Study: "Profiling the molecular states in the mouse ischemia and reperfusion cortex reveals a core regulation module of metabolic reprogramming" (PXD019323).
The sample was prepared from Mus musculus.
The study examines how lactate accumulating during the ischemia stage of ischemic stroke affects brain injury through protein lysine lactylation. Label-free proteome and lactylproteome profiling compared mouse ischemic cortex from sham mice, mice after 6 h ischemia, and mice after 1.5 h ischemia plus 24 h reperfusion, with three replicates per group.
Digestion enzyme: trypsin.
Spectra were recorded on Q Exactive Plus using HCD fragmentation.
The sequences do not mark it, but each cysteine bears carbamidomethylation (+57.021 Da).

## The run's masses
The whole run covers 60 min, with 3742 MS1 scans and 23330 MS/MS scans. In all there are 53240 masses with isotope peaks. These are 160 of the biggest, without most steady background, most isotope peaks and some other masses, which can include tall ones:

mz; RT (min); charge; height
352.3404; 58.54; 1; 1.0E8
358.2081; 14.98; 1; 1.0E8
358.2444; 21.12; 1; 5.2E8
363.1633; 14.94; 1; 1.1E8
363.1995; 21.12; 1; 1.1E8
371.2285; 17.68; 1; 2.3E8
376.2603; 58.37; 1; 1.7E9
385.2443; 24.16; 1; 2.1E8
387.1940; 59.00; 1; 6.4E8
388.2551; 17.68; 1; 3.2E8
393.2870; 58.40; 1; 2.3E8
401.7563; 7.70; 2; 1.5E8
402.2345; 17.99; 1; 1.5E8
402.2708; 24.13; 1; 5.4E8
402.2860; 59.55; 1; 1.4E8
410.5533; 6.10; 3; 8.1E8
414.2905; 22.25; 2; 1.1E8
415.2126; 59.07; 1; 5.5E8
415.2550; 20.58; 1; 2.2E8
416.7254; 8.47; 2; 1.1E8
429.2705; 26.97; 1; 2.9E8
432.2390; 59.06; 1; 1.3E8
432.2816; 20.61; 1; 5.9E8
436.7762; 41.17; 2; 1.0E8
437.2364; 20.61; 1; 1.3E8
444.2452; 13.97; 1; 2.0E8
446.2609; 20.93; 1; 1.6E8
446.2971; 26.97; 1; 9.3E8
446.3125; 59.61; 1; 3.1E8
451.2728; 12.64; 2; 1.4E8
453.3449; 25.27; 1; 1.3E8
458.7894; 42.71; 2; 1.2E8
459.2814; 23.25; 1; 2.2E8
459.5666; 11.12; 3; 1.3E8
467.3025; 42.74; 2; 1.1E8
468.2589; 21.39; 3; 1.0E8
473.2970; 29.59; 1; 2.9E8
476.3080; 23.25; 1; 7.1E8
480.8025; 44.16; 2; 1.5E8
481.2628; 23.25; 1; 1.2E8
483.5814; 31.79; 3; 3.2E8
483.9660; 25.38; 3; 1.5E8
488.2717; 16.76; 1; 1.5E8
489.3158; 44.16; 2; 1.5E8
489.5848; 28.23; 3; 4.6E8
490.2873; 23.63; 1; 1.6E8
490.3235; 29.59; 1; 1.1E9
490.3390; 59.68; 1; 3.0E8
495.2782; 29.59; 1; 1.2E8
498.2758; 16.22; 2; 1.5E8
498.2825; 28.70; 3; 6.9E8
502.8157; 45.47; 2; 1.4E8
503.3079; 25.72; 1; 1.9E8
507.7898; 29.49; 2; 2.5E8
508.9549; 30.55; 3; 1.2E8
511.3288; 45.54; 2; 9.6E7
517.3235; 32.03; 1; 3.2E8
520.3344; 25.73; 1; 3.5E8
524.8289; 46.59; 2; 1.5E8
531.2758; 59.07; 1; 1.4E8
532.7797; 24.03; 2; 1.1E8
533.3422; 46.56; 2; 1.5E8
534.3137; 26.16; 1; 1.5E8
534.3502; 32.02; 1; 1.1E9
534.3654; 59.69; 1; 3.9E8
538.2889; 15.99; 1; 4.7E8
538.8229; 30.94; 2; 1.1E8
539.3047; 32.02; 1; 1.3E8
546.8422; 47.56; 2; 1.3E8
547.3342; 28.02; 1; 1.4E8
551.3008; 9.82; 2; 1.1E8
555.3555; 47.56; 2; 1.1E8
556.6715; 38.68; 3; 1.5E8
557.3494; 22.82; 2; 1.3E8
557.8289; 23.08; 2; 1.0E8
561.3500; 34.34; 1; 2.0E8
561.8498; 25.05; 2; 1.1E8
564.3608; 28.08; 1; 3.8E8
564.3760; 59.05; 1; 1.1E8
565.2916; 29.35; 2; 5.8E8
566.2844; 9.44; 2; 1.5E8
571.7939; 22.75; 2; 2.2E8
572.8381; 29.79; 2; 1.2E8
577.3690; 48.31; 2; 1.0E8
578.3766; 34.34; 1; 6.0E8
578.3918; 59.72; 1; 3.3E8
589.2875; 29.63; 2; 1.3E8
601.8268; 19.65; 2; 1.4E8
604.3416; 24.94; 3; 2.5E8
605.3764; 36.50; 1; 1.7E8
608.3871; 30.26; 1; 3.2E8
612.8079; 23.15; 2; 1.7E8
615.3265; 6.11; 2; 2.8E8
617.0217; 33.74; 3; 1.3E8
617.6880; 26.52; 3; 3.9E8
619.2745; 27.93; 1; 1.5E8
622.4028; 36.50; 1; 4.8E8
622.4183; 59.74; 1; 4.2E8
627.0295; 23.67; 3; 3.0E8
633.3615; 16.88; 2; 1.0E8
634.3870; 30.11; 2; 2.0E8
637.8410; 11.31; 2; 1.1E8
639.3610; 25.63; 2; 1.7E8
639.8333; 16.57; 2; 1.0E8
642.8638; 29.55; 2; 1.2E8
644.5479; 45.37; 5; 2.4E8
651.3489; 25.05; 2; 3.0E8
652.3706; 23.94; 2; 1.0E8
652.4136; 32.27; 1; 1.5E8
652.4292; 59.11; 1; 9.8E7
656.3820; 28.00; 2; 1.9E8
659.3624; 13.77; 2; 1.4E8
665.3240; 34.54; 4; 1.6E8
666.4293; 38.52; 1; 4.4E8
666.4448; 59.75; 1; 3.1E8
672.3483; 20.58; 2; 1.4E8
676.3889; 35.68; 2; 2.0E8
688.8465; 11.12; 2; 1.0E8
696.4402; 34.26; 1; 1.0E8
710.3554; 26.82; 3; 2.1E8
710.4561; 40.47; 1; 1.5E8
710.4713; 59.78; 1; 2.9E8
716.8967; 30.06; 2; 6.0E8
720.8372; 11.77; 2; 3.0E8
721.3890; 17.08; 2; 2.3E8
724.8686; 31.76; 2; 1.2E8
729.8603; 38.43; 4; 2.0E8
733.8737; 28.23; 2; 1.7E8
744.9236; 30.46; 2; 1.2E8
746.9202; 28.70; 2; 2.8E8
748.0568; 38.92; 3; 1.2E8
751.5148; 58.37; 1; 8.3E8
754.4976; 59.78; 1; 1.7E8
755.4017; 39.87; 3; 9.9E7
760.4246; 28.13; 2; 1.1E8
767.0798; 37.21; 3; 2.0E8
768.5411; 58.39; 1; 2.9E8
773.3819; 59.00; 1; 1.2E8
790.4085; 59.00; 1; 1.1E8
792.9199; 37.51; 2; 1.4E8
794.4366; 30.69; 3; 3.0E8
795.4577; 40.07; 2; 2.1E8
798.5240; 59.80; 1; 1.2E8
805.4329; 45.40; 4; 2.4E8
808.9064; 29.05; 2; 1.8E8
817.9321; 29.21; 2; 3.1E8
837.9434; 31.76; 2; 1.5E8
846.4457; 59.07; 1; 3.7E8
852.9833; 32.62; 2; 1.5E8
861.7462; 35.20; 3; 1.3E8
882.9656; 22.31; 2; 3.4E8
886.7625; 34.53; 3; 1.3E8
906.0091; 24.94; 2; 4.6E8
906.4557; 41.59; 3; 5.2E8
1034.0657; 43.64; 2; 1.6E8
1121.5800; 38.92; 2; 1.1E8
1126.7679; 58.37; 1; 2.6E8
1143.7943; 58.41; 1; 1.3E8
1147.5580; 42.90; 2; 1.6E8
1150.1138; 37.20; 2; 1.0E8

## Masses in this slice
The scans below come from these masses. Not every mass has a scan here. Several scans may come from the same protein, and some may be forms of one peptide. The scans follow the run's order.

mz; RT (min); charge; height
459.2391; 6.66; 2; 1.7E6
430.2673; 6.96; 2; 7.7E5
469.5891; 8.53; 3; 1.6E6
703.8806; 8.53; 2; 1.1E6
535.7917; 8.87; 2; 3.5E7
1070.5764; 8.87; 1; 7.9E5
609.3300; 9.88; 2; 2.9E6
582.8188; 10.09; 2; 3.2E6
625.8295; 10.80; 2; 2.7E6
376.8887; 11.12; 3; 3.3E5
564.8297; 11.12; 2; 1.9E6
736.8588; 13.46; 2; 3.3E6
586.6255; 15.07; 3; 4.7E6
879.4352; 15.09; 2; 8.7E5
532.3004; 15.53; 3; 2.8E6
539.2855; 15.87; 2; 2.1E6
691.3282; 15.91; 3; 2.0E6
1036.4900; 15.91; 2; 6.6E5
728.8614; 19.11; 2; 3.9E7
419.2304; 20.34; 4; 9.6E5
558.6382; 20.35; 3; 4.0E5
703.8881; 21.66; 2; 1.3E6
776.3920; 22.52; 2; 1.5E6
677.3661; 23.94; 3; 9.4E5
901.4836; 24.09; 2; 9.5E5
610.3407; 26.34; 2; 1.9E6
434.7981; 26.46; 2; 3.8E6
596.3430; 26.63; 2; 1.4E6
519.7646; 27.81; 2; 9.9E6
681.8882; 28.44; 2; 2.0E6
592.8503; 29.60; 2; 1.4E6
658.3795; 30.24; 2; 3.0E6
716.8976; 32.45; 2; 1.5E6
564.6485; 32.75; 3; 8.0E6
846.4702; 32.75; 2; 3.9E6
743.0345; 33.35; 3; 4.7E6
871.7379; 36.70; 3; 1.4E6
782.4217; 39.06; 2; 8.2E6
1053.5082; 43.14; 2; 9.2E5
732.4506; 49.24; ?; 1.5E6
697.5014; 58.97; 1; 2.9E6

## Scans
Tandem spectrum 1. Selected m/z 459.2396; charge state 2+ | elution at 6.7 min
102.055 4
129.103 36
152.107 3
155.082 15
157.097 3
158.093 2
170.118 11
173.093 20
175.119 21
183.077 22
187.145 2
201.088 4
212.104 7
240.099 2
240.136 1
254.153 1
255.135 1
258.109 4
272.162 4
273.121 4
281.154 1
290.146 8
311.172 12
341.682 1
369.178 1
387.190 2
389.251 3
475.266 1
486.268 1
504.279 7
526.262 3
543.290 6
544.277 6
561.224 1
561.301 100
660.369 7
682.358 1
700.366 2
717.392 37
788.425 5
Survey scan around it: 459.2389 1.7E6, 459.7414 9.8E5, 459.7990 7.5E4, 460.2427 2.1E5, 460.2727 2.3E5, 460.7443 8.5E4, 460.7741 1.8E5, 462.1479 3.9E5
Sequence: EAGVGK[+86.0368]DR, probability 0.90
Peaks accounted for: a1 102.055, int. GV-CO 129.103, int. GV 157.097, y1-NH3 158.093, a2 173.093, y1 175.119, b2-H2O 183.077, b2 201.088, b3-H2O 240.099, b3 258.109, int. GK[+86.0368] 272.162, y2-NH3 273.121, y4++ 281.154, y2 290.146, int. GK[+86.0368]D 387.190, y3-H2O 486.268, y3 504.279, y4-H2O 543.290, y4-NH3 544.277, y4 561.301, y5 660.369, y6-NH3 700.366, y6 717.392, y7 788.425

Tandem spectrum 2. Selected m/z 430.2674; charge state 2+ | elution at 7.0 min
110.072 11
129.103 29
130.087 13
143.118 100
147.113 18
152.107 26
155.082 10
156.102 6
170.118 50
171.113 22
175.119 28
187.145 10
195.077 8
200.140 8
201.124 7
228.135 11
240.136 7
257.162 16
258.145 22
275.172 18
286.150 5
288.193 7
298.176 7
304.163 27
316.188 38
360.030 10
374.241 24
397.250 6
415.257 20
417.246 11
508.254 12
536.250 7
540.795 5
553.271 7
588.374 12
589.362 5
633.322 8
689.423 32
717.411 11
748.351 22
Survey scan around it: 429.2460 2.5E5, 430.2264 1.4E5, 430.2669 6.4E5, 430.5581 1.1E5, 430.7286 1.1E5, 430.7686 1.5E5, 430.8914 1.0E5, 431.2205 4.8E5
Sequence: AVTK[+86.0368]VQK, probability 0.90
Peaks accounted for: y1-H2O 129.103, y1-NH3 130.087, a2 143.118, y1 147.113, b2 171.113, y2-H2O 257.162, y2-NH3 258.145, y2 275.172, y3 374.241, int. VTK[+86.0368] 415.257, y4 588.374, y5 689.423

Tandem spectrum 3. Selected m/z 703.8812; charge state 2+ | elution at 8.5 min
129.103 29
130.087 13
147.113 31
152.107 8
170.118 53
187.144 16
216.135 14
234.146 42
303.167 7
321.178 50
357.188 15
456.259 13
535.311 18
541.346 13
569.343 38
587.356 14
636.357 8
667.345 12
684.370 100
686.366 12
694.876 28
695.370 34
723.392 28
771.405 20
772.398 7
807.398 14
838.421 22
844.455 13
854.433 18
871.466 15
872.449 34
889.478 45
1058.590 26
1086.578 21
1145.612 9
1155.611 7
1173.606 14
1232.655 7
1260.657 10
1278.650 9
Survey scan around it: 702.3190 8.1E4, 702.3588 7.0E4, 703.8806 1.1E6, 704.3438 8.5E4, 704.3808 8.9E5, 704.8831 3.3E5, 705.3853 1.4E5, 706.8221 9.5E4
Sequence: RAEVLDSTK[+86.0368]SSK, probability 0.90
Peaks accounted for: y1-H2O 129.103, y1-NH3 130.087, y1 147.113, y2-H2O 216.135, y2 234.146, y3-H2O 303.167, y3 321.178, b3 357.188, b4 456.259, y4 535.311, a5 541.346, b5 569.343, y5 636.357, b6-NH3 667.345, b6 684.370, precursor-H2O++ 694.876, precursor-NH3++ 695.370, y6 723.392, b7 771.405, y7 838.421, a8 844.455, b8-H2O 854.433, b8 872.449, a9 1058.590, b9 1086.578, b10-H2O 1155.611, b10 1173.606, y11-H2O 1232.655, b11 1260.657

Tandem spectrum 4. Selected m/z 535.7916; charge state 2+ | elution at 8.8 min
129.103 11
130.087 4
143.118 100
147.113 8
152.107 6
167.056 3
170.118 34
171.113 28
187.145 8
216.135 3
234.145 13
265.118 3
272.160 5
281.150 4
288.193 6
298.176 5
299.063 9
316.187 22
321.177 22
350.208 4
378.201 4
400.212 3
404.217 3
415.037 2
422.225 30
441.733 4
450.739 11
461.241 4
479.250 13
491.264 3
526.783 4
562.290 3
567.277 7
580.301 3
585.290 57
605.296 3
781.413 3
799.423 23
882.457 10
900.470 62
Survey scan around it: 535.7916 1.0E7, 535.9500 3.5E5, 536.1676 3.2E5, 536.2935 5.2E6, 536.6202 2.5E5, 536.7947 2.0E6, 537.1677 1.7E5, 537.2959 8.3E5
Sequence: AVTK[+86.0368]YTSSK, probability 0.90
Peaks accounted for: y1-H2O 129.103, y1-NH3 130.087, a2 143.118, y1 147.113, b2 171.113, y2-H2O 216.135, y2 234.145, int. YT 265.118, b3 272.160, int. TK[+86.0368]-CO 288.193, int. TK[+86.0368]-H2O 298.176, int. TK[+86.0368] 316.187, y3 321.177, int. K[+86.0368]Y-CO 350.208, int. K[+86.0368]Y 378.201, y6++ 400.212, y4-H2O 404.217, y4 422.225, y7-H2O++ 441.733, y7++ 450.739, int. TK[+86.0368]Y-H2O 461.241, int. TK[+86.0368]Y 479.250, y8-H2O++ 491.264, precursor-H2O++ 526.783, y5-H2O 567.277, int. TK[+86.0368]YT 580.301, y5 585.290, y6-H2O 781.413, y6 799.423, y7-H2O 882.457, y7 900.470

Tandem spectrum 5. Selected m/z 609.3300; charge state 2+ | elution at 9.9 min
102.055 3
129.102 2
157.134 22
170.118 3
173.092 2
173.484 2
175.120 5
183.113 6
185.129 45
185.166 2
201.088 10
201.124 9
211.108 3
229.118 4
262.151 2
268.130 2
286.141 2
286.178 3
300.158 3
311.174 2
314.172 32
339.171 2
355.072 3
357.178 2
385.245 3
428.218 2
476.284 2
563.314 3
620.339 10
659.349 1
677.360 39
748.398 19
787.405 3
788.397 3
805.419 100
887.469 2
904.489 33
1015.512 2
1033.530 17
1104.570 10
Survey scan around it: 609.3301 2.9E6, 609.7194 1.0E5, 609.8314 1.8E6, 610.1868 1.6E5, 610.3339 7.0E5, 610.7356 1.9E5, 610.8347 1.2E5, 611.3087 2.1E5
Sequence: IAEVGAGGSK[+86.0368]SR, probability 0.90
Peaks accounted for: E immonium 102.055, a2 157.134, int. AE-CO 173.092, y1 175.120, b2 185.129, int. AE 201.088, int. EV-CO 201.124, int. EV-H2O 211.108, int. EV 229.118, y2 262.151, int. EVG-H2O 268.130, int. EVG 286.141, a3 286.178, int. AEV 300.158, b3 314.172, int. AEVG 357.178, y3 476.284, y4 563.314, y5 620.339, y6-H2O 659.349, y6 677.360, y7 748.398, y8-H2O 787.405, y8-NH3 788.397, y8 805.419, y9-NH3 887.469, y9 904.489, y10-H2O 1015.512, y10 1033.530, y11 1104.570

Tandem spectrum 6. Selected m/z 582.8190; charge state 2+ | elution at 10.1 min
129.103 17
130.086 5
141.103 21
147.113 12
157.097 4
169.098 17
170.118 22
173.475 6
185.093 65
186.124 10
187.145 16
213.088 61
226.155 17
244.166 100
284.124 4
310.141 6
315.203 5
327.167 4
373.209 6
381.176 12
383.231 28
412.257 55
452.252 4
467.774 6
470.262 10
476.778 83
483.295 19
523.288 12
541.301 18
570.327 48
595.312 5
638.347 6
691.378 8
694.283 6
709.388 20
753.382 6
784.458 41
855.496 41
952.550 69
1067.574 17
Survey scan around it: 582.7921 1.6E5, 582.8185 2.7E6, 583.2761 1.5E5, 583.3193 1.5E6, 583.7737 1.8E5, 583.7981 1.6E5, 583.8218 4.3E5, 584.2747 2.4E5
Sequence: PDPAK[+86.0368]SAPAPK, probability 0.90
Peaks accounted for: y1-H2O 129.103, y1-NH3 130.086, int. PA-CO 141.103, y1 147.113, int. PA 169.098, a2 185.093, b2 213.088, y2-H2O 226.155, y2 244.166, int. DPA 284.124, b3 310.141, y3 315.203, int. SAPA 327.167, int. AK[+86.0368]S 373.209, b4 381.176, int. PAK[+86.0368] 383.231, y4 412.257, y9-H2O++ 467.774, int. PAK[+86.0368]S 470.262, y9++ 476.778, y5 483.295, int. PAK[+86.0368]SA 541.301, y6 570.327, b5 595.312, b7 753.382, y7 784.458, y8 855.496, y9 952.550, y10 1067.574

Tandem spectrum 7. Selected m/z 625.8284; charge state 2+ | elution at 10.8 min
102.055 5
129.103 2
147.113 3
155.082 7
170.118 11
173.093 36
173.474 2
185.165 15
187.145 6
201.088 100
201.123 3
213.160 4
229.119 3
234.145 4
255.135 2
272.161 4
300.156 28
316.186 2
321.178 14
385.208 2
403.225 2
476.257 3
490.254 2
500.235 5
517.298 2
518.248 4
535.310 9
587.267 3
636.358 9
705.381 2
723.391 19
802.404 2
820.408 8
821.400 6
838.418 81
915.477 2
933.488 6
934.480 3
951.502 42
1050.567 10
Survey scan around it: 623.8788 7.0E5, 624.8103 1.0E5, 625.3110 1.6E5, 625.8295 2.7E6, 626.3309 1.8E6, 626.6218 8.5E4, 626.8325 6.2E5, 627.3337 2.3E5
Against scan 3, the neutral mass is about 156.11 Da lighter. Recurring here: that scan's y1, y2, y3, y4, y5, y6 and y7. Shifted by that mass: scan 3's b3 to 201.088 (b2 here), b4 to 300.156 (b3 here).
Sequence: AEVLDSTK[+86.0368]SSK, probability 0.90
Peaks accounted for: E immonium 102.055, y1-H2O 129.103, y1 147.113, a2 173.093, int. VL-CO 185.165, b2 201.088, int. EV-CO 201.123, int. VL 213.160, int. EV 229.119, y2 234.145, a3 272.161, b3 300.156, int. TK[+86.0368] 316.186, y3 321.178, y8++ 476.257, int. STK[+86.0368]S 490.254, y4-H2O 517.298, int. DSTK[+86.0368] 518.248, y4 535.310, y5 636.358, y6-H2O 705.381, y6 723.391, y7-H2O 820.408, y7 838.418, y8-H2O 933.488, y8-NH3 934.480, y8 951.502, y9 1050.567

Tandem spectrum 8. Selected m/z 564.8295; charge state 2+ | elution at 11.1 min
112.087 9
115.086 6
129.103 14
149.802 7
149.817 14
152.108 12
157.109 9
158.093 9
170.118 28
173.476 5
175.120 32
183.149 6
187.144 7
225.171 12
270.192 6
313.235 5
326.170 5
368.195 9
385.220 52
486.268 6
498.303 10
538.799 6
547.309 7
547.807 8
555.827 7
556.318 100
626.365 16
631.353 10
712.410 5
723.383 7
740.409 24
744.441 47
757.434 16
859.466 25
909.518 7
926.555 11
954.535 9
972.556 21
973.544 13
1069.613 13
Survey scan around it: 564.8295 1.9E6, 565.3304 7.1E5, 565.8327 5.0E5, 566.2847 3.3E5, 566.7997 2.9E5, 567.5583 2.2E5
Sequence: RLDIQNK[+86.0368]R, probability 0.90
Peaks accounted for: R-NH3 immonium 112.087, y1-H2O 157.109, y1-NH3 158.093, y1 175.120, b2 270.192, b3-NH3 368.195, b3 385.220, y3-NH3 486.268, b4 498.303, precursor-H2O++ 555.827, precursor-NH3++ 556.318, b5 626.365, y4 631.353, a6 712.410, b6-NH3 723.383, b6 740.409, y5 744.441, y6 859.466, b7 954.535, y7 972.556

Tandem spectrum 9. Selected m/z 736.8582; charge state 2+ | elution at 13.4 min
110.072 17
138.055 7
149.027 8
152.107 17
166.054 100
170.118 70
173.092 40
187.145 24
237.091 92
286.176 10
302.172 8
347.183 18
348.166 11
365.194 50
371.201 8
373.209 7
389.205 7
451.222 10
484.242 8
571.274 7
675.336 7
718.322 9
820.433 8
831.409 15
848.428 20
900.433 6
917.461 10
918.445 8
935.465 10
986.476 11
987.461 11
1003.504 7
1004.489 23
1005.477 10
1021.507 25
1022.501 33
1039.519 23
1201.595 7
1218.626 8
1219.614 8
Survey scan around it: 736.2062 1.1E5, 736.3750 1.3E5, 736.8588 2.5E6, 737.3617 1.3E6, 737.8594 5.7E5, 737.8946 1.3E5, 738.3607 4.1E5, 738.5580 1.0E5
Sequence: QVHPDTGISSK[+86.0368]AM[+15.9949], probability 0.90
Peaks accounted for: H immonium 110.072, y1 166.054, y2-CH4SO 173.092, y2 237.091, int. K[+86.0368]A 286.176, int. SK[+86.0368] 302.172, b3-H2O 347.183, b3-NH3 348.166, b3 365.194, int. SK[+86.0368]A 373.209, int. SSK[+86.0368] 389.205, y3 451.222, int. PDTGI 484.242, int. PDTGIS 571.274, b7-NH3 718.322, a8 820.433, b8-NH3 831.409, b8 848.428, b9 935.465, b10-H2O 1004.489, b10 1022.501

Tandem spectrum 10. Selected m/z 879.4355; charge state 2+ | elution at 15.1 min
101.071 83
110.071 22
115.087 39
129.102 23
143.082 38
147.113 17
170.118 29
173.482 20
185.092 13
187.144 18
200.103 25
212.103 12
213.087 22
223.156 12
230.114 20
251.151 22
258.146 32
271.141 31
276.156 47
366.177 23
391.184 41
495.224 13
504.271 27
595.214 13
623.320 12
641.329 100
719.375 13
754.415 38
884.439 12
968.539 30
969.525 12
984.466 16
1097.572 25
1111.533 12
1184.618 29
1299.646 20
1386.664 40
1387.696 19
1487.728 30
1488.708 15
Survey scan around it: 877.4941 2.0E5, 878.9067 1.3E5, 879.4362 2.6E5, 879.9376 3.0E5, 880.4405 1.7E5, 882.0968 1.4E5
Sequence: AAQTSDSEK[+86.0368]IHLDEK, probability 0.90
Peaks accounted for: Q immonium 101.071, H immonium 110.071, a2 115.087, y1-H2O 129.102, b2 143.082, y1 147.113, int. AQ 200.103, int. QT-H2O 212.103, int. IH-CO 223.156, int. QT 230.114, int. IH 251.151, y2-H2O 258.146, b3 271.141, y2 276.156, int. HLD 366.177, y3 391.184, int. HLDE 495.224, y4 504.271, y5-H2O 623.320, y5 641.329, y6 754.415, y7 968.539, y9 1184.618, y10 1299.646, y12 1487.728

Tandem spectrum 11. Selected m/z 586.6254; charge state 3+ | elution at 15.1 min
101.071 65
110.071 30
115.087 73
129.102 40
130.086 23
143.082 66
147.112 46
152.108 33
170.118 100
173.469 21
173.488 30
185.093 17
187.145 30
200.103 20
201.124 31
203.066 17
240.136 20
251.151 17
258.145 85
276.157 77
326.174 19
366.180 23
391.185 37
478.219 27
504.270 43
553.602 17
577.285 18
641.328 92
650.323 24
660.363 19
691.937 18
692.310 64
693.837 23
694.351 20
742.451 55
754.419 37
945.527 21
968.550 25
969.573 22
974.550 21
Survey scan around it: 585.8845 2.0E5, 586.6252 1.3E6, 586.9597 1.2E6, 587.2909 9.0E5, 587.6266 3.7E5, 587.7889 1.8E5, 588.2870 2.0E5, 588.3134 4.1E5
Same neutral mass as scan 10, at another charge and at about the same time. Shared peaks include scan 10's b2, y1, y2, y3, y4, y5, y6 and y7.
Sequence: AAQTSDSEK[+86.0368]IHLDEK, probability 0.90
Peaks accounted for: Q immonium 101.071, H immonium 110.071, a2 115.087, y1-H2O 129.102, y1-NH3 130.086, b2 143.082, y1 147.112, int. AQ 200.103, int. SD 203.066, int. IH 251.151, y2-H2O 258.145, y2 276.157, int. HLD 366.180, y3 391.185, y4 504.270, y5 641.328, y10++ 650.323, y11++ 693.837, y6 754.419, y7 968.550

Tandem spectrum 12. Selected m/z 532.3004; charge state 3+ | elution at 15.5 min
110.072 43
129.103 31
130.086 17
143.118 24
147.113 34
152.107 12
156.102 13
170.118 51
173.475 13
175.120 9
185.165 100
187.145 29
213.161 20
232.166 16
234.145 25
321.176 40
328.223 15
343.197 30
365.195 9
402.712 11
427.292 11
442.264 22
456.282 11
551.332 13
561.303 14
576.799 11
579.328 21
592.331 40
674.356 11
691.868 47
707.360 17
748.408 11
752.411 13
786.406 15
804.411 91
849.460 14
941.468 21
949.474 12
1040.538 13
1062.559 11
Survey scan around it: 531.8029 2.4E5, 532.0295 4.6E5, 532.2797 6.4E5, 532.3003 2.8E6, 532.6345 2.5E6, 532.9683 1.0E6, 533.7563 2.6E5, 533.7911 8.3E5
Sequence: VLK[+86.0368]QVHPDTGISSK, probability 0.90
Peaks accounted for: H immonium 110.072, y1-H2O 129.103, y1-NH3 130.086, y1 147.113, a2 185.165, b2 213.161, y2 234.145, y3 321.176, int. LK[+86.0368] 328.223, int. K[+86.0368]Q 343.197, int. QVH 365.195, y8++ 402.712, b3 427.292, int. K[+86.0368]QV 442.264, int. LK[+86.0368]Q 456.282, int. K[+86.0368]QVH 579.328, y6 592.331, y12++ 691.868, y7 707.360, y13++ 748.408, y8-H2O 786.406, y8 804.411, y9 941.468, y10 1040.538

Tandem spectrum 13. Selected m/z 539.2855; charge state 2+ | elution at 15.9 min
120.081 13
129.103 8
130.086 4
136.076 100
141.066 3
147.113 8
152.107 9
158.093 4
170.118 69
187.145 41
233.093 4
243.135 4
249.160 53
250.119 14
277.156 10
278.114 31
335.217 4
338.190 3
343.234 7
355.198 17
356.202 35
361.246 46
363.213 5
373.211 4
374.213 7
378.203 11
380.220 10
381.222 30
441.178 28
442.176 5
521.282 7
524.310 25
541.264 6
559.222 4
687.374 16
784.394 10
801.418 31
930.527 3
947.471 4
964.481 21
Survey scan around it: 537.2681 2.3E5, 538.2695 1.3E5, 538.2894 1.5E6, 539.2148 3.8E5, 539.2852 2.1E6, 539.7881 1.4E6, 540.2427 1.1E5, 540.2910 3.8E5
Sequence: IYNYYK[+86.0368]K, probability 0.90
Peaks accounted for: y1-H2O 129.103, y1-NH3 130.086, Y immonium 136.076, y1 147.113, a2 249.160, int. YN-CO 250.119, b2 277.156, int. YN 278.114, y2-H2O 343.234, y2 361.246, int. YK[+86.0368] 378.203, int. YNY 441.178, y3 524.310, int. YYK[+86.0368] 541.264, y4 687.374, y5-NH3 784.394, y5 801.418, y6 964.481

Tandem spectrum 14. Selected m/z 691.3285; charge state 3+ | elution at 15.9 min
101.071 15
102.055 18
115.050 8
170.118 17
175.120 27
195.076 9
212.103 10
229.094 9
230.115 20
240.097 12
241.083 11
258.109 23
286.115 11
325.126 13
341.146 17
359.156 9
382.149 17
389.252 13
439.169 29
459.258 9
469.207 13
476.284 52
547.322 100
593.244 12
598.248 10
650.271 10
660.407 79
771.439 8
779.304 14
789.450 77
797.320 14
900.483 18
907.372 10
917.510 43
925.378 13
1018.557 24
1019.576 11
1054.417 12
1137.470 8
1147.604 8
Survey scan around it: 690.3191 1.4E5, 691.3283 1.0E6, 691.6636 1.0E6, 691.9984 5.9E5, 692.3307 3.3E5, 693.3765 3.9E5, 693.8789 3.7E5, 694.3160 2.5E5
Sequence: GGGGGGGGPGGEQETQELASK[+86.0368]R, probability 0.90
Peaks accounted for: Q immonium 101.071, E immonium 102.055, b2 115.050, y1 175.120, int. GGP 212.103, b4 229.094, int. TQ 230.115, int. EQ-H2O 240.097, int. EQ 258.109, b5 286.115, b6-H2O 325.126, int. PGGE 341.146, int. QET 359.156, b7-H2O 382.149, y2 389.252, b8-H2O 439.169, y7++ 459.258, int. PGGEQ 469.207, y3 476.284, y4 547.322, b10-H2O 593.244, int. PGGEQE 598.248, b11-H2O 650.271, y5 660.407, y6-H2O 771.439, b12-H2O 779.304, y6 789.450, b12 797.320, y7-NH3 900.483, b13-H2O 907.372, y7 917.510, b13 925.378, y8 1018.557, b14 1054.417, b15-H2O 1137.470, y9 1147.604

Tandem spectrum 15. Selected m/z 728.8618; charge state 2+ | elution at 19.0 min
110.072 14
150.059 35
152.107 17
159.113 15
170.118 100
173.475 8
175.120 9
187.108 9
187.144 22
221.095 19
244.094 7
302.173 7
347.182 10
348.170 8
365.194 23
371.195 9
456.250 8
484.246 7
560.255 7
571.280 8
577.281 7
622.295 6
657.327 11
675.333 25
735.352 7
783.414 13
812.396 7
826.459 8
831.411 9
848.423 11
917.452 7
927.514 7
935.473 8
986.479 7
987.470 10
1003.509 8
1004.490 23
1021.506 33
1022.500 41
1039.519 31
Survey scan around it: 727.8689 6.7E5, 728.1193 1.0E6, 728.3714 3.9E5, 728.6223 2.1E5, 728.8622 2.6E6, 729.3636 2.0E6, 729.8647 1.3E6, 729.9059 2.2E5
Compared with scan 9, this peptide measures about 15.99 Da lighter. The peaks in common include scan 9's b3, b8, b9 and b10. Moved by the same mass: scan 9's y1 to 150.059, y2 to 221.095.
Sequence: QVHPDTGISSK[+86.0368]AM, probability 0.90
Peaks accounted for: H immonium 110.072, y1 150.059, y2 221.095, b3-H2O 347.182, b3-NH3 348.170, b3 365.194, int. PDTGI 484.246, b5-NH3 560.255, int. PDTGIS 571.280, b5 577.281, b7 735.352, b8-NH3 831.411, b8 848.423, b9-H2O 917.452, b9 935.473, b10-H2O 1004.490, b10 1022.500

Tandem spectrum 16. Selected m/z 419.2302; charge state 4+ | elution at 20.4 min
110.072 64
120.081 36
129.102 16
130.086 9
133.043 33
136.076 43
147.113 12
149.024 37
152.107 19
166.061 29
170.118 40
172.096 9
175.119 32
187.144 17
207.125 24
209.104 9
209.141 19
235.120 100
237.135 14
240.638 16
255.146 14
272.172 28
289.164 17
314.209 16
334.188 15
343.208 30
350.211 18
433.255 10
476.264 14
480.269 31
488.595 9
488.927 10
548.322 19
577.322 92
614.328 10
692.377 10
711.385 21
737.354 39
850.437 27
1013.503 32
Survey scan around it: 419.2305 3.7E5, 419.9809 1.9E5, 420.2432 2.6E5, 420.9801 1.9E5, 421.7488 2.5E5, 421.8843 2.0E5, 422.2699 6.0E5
Sequence: LPHVK[+86.0368]YICPHAPR, probability 0.90
Peaks accounted for: H immonium 110.072, C(cam) immonium 133.043, Y immonium 136.076, y1 175.119, int. PH-CO 207.125, int. HA 209.104, int. HV-CO 209.141, int. PH 235.120, int. HV 237.135, y4++ 240.638, y2-NH3 255.146, y2 272.172, y5++ 289.164, int. VK[+86.0368] 314.209, int. PHV 334.188, y3 343.208, y4 480.269, y11+++ 488.595, y11+++ M+1 488.927, int. PHVK[+86.0368] 548.322, y5 577.322, int. HVK[+86.0368]Y 614.328, int. PHVK[+86.0368]Y 711.385, y6 737.354, y7 850.437, y8 1013.503

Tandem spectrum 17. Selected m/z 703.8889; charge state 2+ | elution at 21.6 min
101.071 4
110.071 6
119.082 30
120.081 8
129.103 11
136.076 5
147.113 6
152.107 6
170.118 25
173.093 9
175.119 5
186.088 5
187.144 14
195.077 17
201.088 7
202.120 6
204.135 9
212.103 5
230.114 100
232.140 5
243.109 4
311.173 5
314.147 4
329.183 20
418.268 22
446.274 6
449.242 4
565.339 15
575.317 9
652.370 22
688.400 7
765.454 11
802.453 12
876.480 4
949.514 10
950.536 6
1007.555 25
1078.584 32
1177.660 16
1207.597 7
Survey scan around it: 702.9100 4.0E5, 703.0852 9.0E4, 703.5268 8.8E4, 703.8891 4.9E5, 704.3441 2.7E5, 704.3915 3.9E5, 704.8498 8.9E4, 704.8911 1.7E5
Sequence: TQVAGGQLSFK[+86.0368]GK, probability 0.90
Peaks accounted for: Q immonium 101.071, F immonium 120.081, y1-H2O 129.103, y1 147.113, int. GQ 186.088, a2 202.120, y2 204.135, b2-H2O 212.103, b2 230.114, int. GGQ 243.109, b3-H2O 311.173, int. AGGQ 314.147, b3 329.183, y3 418.268, int. SFK[+86.0368] 449.242, y4 565.339, y5 652.370, y6 765.454, y7-NH3 876.480, y8 950.536, y9 1007.555, y10 1078.584, y11 1177.660

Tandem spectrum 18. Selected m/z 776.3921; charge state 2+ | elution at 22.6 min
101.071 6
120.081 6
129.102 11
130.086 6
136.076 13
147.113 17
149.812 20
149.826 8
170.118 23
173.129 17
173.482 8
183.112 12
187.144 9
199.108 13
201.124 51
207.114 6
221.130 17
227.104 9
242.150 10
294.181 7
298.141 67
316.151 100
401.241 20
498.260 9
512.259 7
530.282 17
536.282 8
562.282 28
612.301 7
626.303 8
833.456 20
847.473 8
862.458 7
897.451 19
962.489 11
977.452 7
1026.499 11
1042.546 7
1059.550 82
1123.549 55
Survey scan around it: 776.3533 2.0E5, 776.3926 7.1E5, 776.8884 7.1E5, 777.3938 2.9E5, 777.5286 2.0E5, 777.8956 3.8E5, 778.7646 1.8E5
Sequence: LSDIPEGK[+86.0368]NM[+15.9949]AFK, probability 0.90
Peaks accounted for: F immonium 120.081, y1-H2O 129.102, y1-NH3 130.086, y1 147.113, a2 173.129, b2-H2O 183.112, int. PE-CO 199.108, b2 201.124, int. PE 227.104, y2 294.181, b3-H2O 298.141, b3 316.151, int. PEGK[+86.0368] 498.260, y4 512.259, y9-CH4SO++ 530.282, y9++ 562.282, int. PEGK[+86.0368]N 612.301, y5 626.303, y7-CH4SO 833.456, y7 897.451, y8 1026.499, y9-CH4SO 1059.550, y9 1123.549

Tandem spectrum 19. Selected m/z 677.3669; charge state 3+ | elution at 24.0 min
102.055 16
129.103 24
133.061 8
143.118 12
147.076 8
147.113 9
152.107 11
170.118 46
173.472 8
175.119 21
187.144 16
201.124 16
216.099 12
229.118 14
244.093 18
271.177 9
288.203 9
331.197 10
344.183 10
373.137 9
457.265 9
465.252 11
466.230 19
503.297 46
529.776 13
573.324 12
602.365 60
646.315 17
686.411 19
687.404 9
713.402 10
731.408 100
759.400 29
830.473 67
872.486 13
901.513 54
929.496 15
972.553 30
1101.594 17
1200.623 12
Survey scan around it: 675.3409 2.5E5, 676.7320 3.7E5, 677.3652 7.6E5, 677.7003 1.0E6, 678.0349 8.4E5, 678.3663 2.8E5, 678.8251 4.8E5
Sequence: TKK[+86.0368]EIDQEAAVEVSQLR, probability 0.50; TK[+86.0368]KEIDQEAAVEVSQLR, probability 0.40
Same sequence; the site is what is uncertain.
Peaks accounted for (best match): E immonium 102.055, y1 175.119, int. ID-CO 201.124, int. SQ 216.099, int. ID 229.118, int. DQ 244.093, y2-NH3 271.177, y2 288.203, int. K[+86.0368]E 344.183, int. DQE 373.137, int. K[+86.0368]EI 457.265, b7++ 465.252, y4 503.297, b8++ 529.776, b4 573.324, y5 602.365, b5 686.411, y6-H2O 713.402, y6 731.408, y7 830.473, y8 901.513, b7 929.496, y9 972.553, y10 1101.594, b10 1200.623

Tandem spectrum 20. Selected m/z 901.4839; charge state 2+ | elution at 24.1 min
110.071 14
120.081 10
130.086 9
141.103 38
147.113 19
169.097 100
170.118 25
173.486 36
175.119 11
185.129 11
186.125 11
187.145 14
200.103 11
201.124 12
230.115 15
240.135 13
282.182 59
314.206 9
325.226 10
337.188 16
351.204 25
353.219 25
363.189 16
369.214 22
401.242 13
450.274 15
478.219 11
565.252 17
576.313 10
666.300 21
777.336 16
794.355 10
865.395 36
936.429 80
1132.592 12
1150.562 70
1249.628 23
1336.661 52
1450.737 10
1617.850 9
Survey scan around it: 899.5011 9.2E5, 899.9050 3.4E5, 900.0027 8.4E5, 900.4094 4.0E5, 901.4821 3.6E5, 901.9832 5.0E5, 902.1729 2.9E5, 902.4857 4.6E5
Sequence: LAPALSVK[+86.0368]AAQTSDSEK, probability 0.90
Peaks accounted for: y1-NH3 130.086, int. AP-CO 141.103, y1 147.113, int. AP 169.097, b2 185.129, int. AQ 200.103, int. LS 201.124, int. QT 230.115, int. APA 240.135, b3 282.182, int. VK[+86.0368] 314.206, a4 325.226, b4 353.219, y3 363.189, int. PALS 369.214, int. SVK[+86.0368] 401.242, y4 478.219, y5 565.252, y6 666.300, y7-NH3 777.336, y7 794.355, y8 865.395, y9 936.429, y10 1150.562, y11 1249.628, y12 1336.661, y15 1617.850

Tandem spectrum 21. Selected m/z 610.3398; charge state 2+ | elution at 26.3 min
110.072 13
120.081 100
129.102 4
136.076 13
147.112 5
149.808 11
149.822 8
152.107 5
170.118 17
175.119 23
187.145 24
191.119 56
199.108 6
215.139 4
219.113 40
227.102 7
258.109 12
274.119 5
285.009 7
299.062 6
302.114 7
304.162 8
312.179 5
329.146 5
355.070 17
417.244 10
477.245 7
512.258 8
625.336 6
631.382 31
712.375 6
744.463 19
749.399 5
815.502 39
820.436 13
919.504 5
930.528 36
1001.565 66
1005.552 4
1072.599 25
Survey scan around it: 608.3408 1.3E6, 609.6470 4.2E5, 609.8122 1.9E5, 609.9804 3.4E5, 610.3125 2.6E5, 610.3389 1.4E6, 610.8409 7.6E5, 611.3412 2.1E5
Sequence: FAADAIK[+86.0368]LER, probability 0.90
Peaks accounted for: F immonium 120.081, y1 175.119, a2 191.119, b2 219.113, int. AAD 258.109, y2 304.162, int. AADA 329.146, y3 417.244, y4 631.382, y5 744.463, y6 815.502, y7 930.528, y8 1001.565, y9 1072.599

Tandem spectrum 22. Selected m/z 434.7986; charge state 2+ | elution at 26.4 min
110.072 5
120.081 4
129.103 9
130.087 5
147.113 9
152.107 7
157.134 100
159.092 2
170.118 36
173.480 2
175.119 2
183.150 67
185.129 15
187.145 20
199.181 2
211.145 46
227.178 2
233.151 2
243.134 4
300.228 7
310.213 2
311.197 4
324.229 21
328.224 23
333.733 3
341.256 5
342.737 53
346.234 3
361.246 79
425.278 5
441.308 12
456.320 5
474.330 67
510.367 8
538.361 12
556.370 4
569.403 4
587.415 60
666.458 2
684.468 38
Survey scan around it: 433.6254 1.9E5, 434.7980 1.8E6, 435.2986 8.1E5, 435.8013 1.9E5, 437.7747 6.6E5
Sequence: ALPLLK[+86.0368]K, probability 0.90
Peaks accounted for: y1-H2O 129.103, y1-NH3 130.087, y1 147.113, a2 157.134, int. LP-CO 183.150, b2 185.129, int. LL-CO 199.181, int. LP 211.145, int. LL 227.178, int. LK[+86.0368]-CO 300.228, int. LPL 324.229, int. LK[+86.0368] 328.224, y5++ 342.737, y2 361.246, int. LLK[+86.0368] 441.308, y3-H2O 456.320, y3 474.330, int. PLLK[+86.0368] 538.361, y4-H2O 569.403, y4 587.415, y5 684.468

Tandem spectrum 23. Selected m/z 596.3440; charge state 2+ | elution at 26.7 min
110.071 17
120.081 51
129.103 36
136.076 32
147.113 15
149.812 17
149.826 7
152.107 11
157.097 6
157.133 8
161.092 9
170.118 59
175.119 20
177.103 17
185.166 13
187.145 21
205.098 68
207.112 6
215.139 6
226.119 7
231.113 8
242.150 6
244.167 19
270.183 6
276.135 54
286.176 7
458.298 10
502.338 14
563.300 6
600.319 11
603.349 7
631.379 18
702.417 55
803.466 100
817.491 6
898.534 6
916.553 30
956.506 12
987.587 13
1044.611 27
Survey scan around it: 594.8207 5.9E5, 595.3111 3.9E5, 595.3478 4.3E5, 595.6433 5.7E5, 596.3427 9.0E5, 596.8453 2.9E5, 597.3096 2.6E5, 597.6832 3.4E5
Sequence: FGALTAEK[+86.0368]LR, probability 0.90
Peaks accounted for: F immonium 120.081, y1 175.119, a2 177.103, int. LT-CO 187.145, b2 205.098, int. LT 215.139, int. GAL 242.150, b3 276.135, int. ALT 286.176, y3 502.338, y4 631.379, y5 702.417, y6 803.466, y7-H2O 898.534, y7 916.553, y8 987.587, y9 1044.611

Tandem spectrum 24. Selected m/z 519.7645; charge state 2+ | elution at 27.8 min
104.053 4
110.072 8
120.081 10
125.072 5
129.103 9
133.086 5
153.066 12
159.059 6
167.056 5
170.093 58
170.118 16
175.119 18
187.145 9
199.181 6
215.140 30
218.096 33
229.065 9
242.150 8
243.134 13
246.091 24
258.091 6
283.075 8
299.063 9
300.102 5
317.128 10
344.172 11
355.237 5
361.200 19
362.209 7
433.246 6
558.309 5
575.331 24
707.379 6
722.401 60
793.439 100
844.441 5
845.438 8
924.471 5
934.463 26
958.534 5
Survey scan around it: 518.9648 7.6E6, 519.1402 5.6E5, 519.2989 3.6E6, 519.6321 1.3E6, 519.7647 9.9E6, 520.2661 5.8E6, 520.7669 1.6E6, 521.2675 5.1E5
Sequence: NMAFK[+86.0368]WR, probability 0.90
Peaks accounted for: M immonium 104.053, F immonium 120.081, y1 175.119, a2 218.096, b2-NH3 229.065, b2 246.091, b3-NH3 300.102, b3 317.128, y2-NH3 344.172, y2 361.200, int. FK[+86.0368] 362.209, int. AFK[+86.0368] 433.246, y3-NH3 558.309, y3 575.331, y4 722.401, y5 793.439, y6 924.471

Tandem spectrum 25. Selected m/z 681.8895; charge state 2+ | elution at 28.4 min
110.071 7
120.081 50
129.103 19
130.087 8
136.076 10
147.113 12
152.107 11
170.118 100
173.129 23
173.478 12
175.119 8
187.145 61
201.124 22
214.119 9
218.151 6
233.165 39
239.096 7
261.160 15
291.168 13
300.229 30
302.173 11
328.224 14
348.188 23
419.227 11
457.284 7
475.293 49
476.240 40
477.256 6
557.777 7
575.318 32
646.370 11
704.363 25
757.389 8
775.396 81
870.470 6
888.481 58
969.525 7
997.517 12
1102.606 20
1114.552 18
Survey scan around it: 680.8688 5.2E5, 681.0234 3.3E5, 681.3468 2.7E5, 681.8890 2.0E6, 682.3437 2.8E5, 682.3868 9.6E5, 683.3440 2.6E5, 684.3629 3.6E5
Sequence: FLK[+86.0368]IAEVGAGGSK, probability 0.90
Peaks accounted for: F immonium 120.081, y1-H2O 129.103, y1-NH3 130.087, y1 147.113, a2 233.165, b2 261.160, y3 291.168, int. LK[+86.0368]-CO 300.229, int. LK[+86.0368] 328.224, y4 348.188, y5 419.227, b3-H2O 457.284, b3 475.293, y6 476.240, y7 575.318, y8 704.363, y9-H2O 757.389, y9 775.396, y10-H2O 870.470, y10 888.481, y11 1102.606

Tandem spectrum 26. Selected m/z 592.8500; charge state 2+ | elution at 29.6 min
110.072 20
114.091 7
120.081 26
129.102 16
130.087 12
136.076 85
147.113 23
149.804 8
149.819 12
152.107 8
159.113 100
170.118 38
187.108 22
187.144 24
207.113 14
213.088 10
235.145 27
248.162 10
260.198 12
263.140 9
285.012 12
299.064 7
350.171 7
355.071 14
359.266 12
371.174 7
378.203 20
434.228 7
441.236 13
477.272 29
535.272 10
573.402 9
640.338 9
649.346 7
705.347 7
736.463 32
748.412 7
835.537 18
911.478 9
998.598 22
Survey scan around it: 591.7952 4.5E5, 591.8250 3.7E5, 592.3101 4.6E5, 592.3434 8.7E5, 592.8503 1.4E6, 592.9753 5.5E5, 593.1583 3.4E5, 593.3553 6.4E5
Sequence: SVYVYK[+86.0368]VLK, probability 0.90
Peaks accounted for: y1-H2O 129.102, y1-NH3 130.087, Y immonium 136.076, y1 147.113, a2 159.113, b2 187.108, int. VY-CO 235.145, y2 260.198, int. VY 263.140, b3 350.171, y3 359.266, int. YK[+86.0368] 378.203, int. VYK[+86.0368] 477.272, y4 573.402, int. YVYK[+86.0368] 640.338, y5 736.463, y6 835.537, y7 998.598

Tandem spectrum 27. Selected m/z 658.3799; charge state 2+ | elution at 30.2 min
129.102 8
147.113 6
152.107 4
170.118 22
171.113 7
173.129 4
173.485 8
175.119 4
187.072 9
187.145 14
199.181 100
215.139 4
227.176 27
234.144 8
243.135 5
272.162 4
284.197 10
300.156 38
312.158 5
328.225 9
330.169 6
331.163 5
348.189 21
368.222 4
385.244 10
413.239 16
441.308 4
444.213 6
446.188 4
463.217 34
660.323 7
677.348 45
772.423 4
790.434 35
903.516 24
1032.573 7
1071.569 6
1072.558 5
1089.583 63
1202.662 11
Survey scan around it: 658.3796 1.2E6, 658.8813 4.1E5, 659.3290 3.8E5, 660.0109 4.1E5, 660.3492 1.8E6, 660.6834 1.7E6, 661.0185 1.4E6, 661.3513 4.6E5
Sequence: LLGELLK[+86.0368]DNSK, probability 0.90
Peaks accounted for: y1-H2O 129.102, y1 147.113, int. LG 171.113, int. GE 187.072, a2 199.181, int. EL-CO 215.139, b2 227.176, y2 234.144, int. EL 243.135, b3 284.197, int. LGE 300.156, int. LK[+86.0368] 328.225, y5-H2O++ 330.169, y3-NH3 331.163, y3 348.189, a4 385.244, b4 413.239, int. LLK[+86.0368] 441.308, int. K[+86.0368]DN 444.213, y4-NH3 446.188, y4 463.217, y5-NH3 660.323, y5 677.348, y6-H2O 772.423, y6 790.434, y7 903.516, y8 1032.573, y9-H2O 1071.569, y9-NH3 1072.558, y9 1089.583, y10 1202.662

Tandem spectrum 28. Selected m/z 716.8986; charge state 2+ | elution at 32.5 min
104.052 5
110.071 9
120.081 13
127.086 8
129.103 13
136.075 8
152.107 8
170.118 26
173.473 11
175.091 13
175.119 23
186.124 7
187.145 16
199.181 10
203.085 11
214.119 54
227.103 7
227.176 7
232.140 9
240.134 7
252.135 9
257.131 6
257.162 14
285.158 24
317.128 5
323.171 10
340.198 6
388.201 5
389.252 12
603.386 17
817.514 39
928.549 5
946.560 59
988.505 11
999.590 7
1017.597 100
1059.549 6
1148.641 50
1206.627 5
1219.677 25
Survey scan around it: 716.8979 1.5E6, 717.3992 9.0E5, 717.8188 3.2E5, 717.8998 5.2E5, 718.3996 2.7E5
Sequence: GGVAMAETLK[+86.0368]TLR, probability 0.90
Peaks accounted for: M immonium 104.052, int. AM-CO 175.091, y1 175.119, a3 186.124, int. AM 203.085, b3 214.119, a4 257.162, b4 285.158, y3 389.252, y4 603.386, y6 817.514, y7-H2O 928.549, y7 946.560, y8-H2O 999.590, y8 1017.597, y9 1148.641, y10 1219.677

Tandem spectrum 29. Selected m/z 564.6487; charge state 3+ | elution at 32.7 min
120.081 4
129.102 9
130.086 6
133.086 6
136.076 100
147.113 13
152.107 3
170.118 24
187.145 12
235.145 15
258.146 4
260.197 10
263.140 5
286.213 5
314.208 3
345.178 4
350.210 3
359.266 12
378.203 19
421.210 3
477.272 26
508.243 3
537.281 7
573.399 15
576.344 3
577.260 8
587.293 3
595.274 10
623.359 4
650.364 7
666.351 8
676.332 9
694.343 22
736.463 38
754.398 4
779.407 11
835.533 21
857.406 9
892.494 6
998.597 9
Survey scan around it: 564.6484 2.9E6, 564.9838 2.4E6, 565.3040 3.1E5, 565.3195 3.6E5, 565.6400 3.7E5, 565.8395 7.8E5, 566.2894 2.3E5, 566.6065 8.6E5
Compared with scan 26, the neutral mass is about 507.24 Da heavier. The peaks in common include scan 26's y1, y2, y3, y4, y5, y6 and y7. Moved by the same mass: scan 26's b2 to 694.343 (b6 here), b3 to 857.406 (b7 here).
Sequence: KESYSVYVYK[+86.0368]VLK, probability 0.90
Peaks accounted for: y1-H2O 129.102, y1-NH3 130.086, Y immonium 136.076, y1 147.113, int. VY-CO 235.145, b2 258.146, y2 260.197, int. VY 263.140, int. K[+86.0368]V-CO 286.213, int. K[+86.0368]V 314.208, b3 345.178, int. YK[+86.0368]-CO 350.210, y3 359.266, int. YK[+86.0368] 378.203, int. VYK[+86.0368] 477.272, b4 508.243, y4 573.399, int. VYK[+86.0368]V 576.344, b5-H2O 577.260, b5 595.274, a6 666.351, b6-H2O 676.332, b6 694.343, y5 736.463, y6 835.533, b7 857.406, y7 998.597

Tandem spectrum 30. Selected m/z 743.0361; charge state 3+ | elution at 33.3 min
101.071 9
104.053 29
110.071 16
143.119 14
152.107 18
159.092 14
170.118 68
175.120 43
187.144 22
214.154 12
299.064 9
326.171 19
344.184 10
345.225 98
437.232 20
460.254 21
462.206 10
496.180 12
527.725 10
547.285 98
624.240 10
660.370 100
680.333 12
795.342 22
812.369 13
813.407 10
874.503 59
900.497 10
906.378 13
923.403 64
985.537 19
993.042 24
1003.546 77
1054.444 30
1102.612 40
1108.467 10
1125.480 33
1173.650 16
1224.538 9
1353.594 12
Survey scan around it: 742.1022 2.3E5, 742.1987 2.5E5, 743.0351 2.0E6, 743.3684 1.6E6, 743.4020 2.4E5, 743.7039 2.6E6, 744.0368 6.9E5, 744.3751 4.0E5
Sequence: WLHNEDQMAVEK[+86.0368]LSDGIR, probability 0.90
Peaks accounted for: Q immonium 101.071, M immonium 104.053, H immonium 110.071, W immonium 159.092, y1 175.120, int. EK[+86.0368]-H2O 326.171, int. EK[+86.0368] 344.184, y3 345.225, b3 437.232, y4 460.254, b7++ 462.206, int. HNED 496.180, b8++ 527.725, y5 547.285, y6 660.370, b6 795.342, y7 874.503, b7-NH3 906.378, b7 923.403, y8-H2O 985.537, y8 1003.546, b8 1054.444, y9 1102.612, b9 1125.480, y10 1173.650, b11 1353.594

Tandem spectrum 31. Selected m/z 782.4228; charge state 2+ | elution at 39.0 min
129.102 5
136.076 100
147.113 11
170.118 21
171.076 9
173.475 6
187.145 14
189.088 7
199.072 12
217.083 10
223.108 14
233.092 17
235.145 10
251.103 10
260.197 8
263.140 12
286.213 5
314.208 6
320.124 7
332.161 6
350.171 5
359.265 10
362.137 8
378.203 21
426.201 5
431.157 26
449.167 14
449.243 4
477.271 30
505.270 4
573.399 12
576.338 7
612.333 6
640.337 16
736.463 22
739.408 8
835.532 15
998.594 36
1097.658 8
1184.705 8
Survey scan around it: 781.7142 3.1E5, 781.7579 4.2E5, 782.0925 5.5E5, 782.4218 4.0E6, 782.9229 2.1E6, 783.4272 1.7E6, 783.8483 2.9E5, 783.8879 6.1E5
Compared with scan 29, the neutral mass is about 128.09 Da lighter. Shared peaks include that scan's y1, y2, y3, y4, y5, y6 and y7. Shifted by that mass: scan 29's b3 to 217.083 (b2 here).
Sequence: ESYSVYVYK[+86.0368]VLK, probability 0.90
Peaks accounted for: y1-H2O 129.102, Y immonium 136.076, y1 147.113, a2 189.088, b2-H2O 199.072, b2 217.083, int. SY-CO 223.108, int. SY-H2O 233.092, int. VY-CO 235.145, int. SY 251.103, y2 260.197, int. VY 263.140, int. K[+86.0368]V-CO 286.213, int. K[+86.0368]V 314.208, int. YSV-H2O 332.161, int. YSV 350.171, y3 359.265, b3-H2O 362.137, int. YK[+86.0368] 378.203, int. YVY 426.201, b4-H2O 449.167, int. SVYV 449.243, int. VYK[+86.0368] 477.271, y4 573.399, int. VYK[+86.0368]V 576.338, int. YVYK[+86.0368] 640.337, y5 736.463, y6 835.532, y7 998.594, y8 1097.658, y9 1184.705

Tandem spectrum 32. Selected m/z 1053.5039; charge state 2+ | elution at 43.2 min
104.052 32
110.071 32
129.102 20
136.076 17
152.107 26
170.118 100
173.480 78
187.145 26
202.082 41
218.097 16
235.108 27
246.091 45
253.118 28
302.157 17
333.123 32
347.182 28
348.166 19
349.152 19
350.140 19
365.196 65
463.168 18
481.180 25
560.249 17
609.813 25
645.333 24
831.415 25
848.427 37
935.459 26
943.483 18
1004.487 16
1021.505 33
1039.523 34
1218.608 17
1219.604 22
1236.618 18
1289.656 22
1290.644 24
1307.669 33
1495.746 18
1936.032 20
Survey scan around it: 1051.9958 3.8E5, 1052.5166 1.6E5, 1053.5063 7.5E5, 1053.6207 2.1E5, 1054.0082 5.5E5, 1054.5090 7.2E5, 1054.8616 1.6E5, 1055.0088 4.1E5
Sequence: QVHPDTGISSK[+86.0368]AMGIMNSF, probability 0.40; another sequence or form, probability 0.60
Peaks accounted for: M immonium 104.052, H immonium 110.071, int. NS 202.082, int. MN-CO 218.097, y2-H2O 235.108, int. MN 246.091, y2 253.118, int. MNS 333.123, b3-H2O 347.182, b3-NH3 348.166, y3-H2O 349.152, y3-NH3 350.140, b3 365.196, y4-NH3 481.180, b5-NH3 560.249, b11-H2O++ 609.813, b12-H2O++ 645.333, b8-NH3 831.415, b8 848.427, b9 935.459, b10-H2O 1004.487, b11-H2O 1218.608, b11-NH3 1219.604, b11 1236.618, b12-H2O 1289.656, b12-NH3 1290.644, b12 1307.669, b14 1495.746

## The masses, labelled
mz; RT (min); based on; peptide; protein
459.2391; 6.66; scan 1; EAGVGK[+86.0368]DR; Taldo1
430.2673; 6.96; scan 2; AVTK[+86.0368]VQK; H2bc18
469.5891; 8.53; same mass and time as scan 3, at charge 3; RAEVLDSTK[+86.0368]SSK; Uqcrfs1
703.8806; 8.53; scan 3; RAEVLDSTK[+86.0368]SSK; Uqcrfs1
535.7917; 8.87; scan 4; AVTK[+86.0368]YTSSK; H2bc18 (or a close relative)
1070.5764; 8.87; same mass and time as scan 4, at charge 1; AVTK[+86.0368]YTSSK; H2bc18 (or a close relative)
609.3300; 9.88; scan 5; IAEVGAGGSK[+86.0368]SR; Purb
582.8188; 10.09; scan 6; PDPAK[+86.0368]SAPAPK; H2bc18
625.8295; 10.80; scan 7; AEVLDSTK[+86.0368]SSK; Uqcrfs1
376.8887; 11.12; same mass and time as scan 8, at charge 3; RLDIQNK[+86.0368]R; Purb
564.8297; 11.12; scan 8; RLDIQNK[+86.0368]R; Purb
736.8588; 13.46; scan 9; QVHPDTGISSK[+86.0368]AM[+15.9949]; H2bc18 (or a close relative)
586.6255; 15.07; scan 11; AAQTSDSEK[+86.0368]IHLDEK; Taldo1
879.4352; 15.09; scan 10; AAQTSDSEK[+86.0368]IHLDEK; Taldo1
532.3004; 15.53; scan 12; VLK[+86.0368]QVHPDTGISSK; H2bc18 (or a close relative)
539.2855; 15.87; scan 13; IYNYYK[+86.0368]K; Taldo1
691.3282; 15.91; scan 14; GGGGGGGGPGGEQETQELASK[+86.0368]R; Purb
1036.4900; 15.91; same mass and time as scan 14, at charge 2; GGGGGGGGPGGEQETQELASK[+86.0368]R; Purb
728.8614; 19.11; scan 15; QVHPDTGISSK[+86.0368]AM; H2bc18 (or a close relative)
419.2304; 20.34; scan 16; LPHVK[+86.0368]YICPHAPR; Lypla2
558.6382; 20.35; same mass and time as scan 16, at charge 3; LPHVK[+86.0368]YICPHAPR; Lypla2
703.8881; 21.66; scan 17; TQVAGGQLSFK[+86.0368]GK; Rangap1
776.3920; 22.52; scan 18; LSDIPEGK[+86.0368]NM[+15.9949]AFK; Uqcrfs1
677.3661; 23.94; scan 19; TKK[+86.0368]EIDQEAAVEVSQLR (site uncertain); Uqcrfs1
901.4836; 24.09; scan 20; LAPALSVK[+86.0368]AAQTSDSEK; Taldo1
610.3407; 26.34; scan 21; FAADAIK[+86.0368]LER; Taldo1
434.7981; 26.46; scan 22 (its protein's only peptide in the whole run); ALPLLK[+86.0368]K; Tmem35a (rests on one peptide)
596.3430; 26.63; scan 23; FGALTAEK[+86.0368]LR; Lypla2
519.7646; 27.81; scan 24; NMAFK[+86.0368]WR; Uqcrfs1
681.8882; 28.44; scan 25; FLK[+86.0368]IAEVGAGGSK; Purb
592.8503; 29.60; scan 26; SVYVYK[+86.0368]VLK; H2bc18 (or a close relative)
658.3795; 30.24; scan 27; LLGELLK[+86.0368]DNSK; Taldo1
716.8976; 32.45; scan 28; GGVAMAETLK[+86.0368]TLR; Rangap1
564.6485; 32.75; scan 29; KESYSVYVYK[+86.0368]VLK; H2bc18 (or a close relative)
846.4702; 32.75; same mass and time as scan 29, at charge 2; KESYSVYVYK[+86.0368]VLK; H2bc18 (or a close relative)
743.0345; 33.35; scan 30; WLHNEDQMAVEK[+86.0368]LSDGIR; Taldo1
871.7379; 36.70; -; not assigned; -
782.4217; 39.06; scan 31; ESYSVYVYK[+86.0368]VLK; H2bc18 (or a close relative)
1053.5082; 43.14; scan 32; QVHPDTGISSK[+86.0368]AMGIMNSF (only a guess); H2bc18 (or a close relative), if the peptide is right
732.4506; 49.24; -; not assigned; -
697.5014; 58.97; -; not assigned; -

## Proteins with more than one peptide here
- Scans 1, 10, 11, 13, 20, 21, 27 and 30: 7 peptides of Transaldolase (Taldo1, Q93092). These scans cover residues 131-138, 220-226, 259-292, 296-313 and 315-324 of its 337 residues.
- Scans 2, 4, 6, 9, 12, 15, 26, 29 and 31: 8 peptides of Histone H2B type 2-B (H2bc18, Q64525). These scans cover residues 2-12, 18-24, 35-60 and 118-126 of its 126 residues. 6 of the peptides could also come from a close relative. Scan 32 may belong here too.
- Scans 3, 7, 18, 19 and 24: 5 peptides of Cytochrome b-c1 complex subunit Rieske, mitochondrial (Uqcrfs1, Q9CR68). These scans cover residues 93-104, 156-170 and 180-196 of its 274 residues.
- Scans 5, 8, 14 and 25: 4 peptides of Transcriptional regulator protein Pur-beta (Purb, O35295). These scans cover residues 29-57 and 70-84 of its 324 residues.
- Scans 16 and 23: 2 peptides of Acyl-protein thioesterase 2 (Lypla2, Q9WTL7). These scans cover residues 49-61 and 183-192 of its 231 residues.
- Scans 17 and 28: 2 peptides of Ran GTPase-activating protein 1 (Rangap1, P46061). These scans cover residues 16-28 and 252-264 of its 589 residues.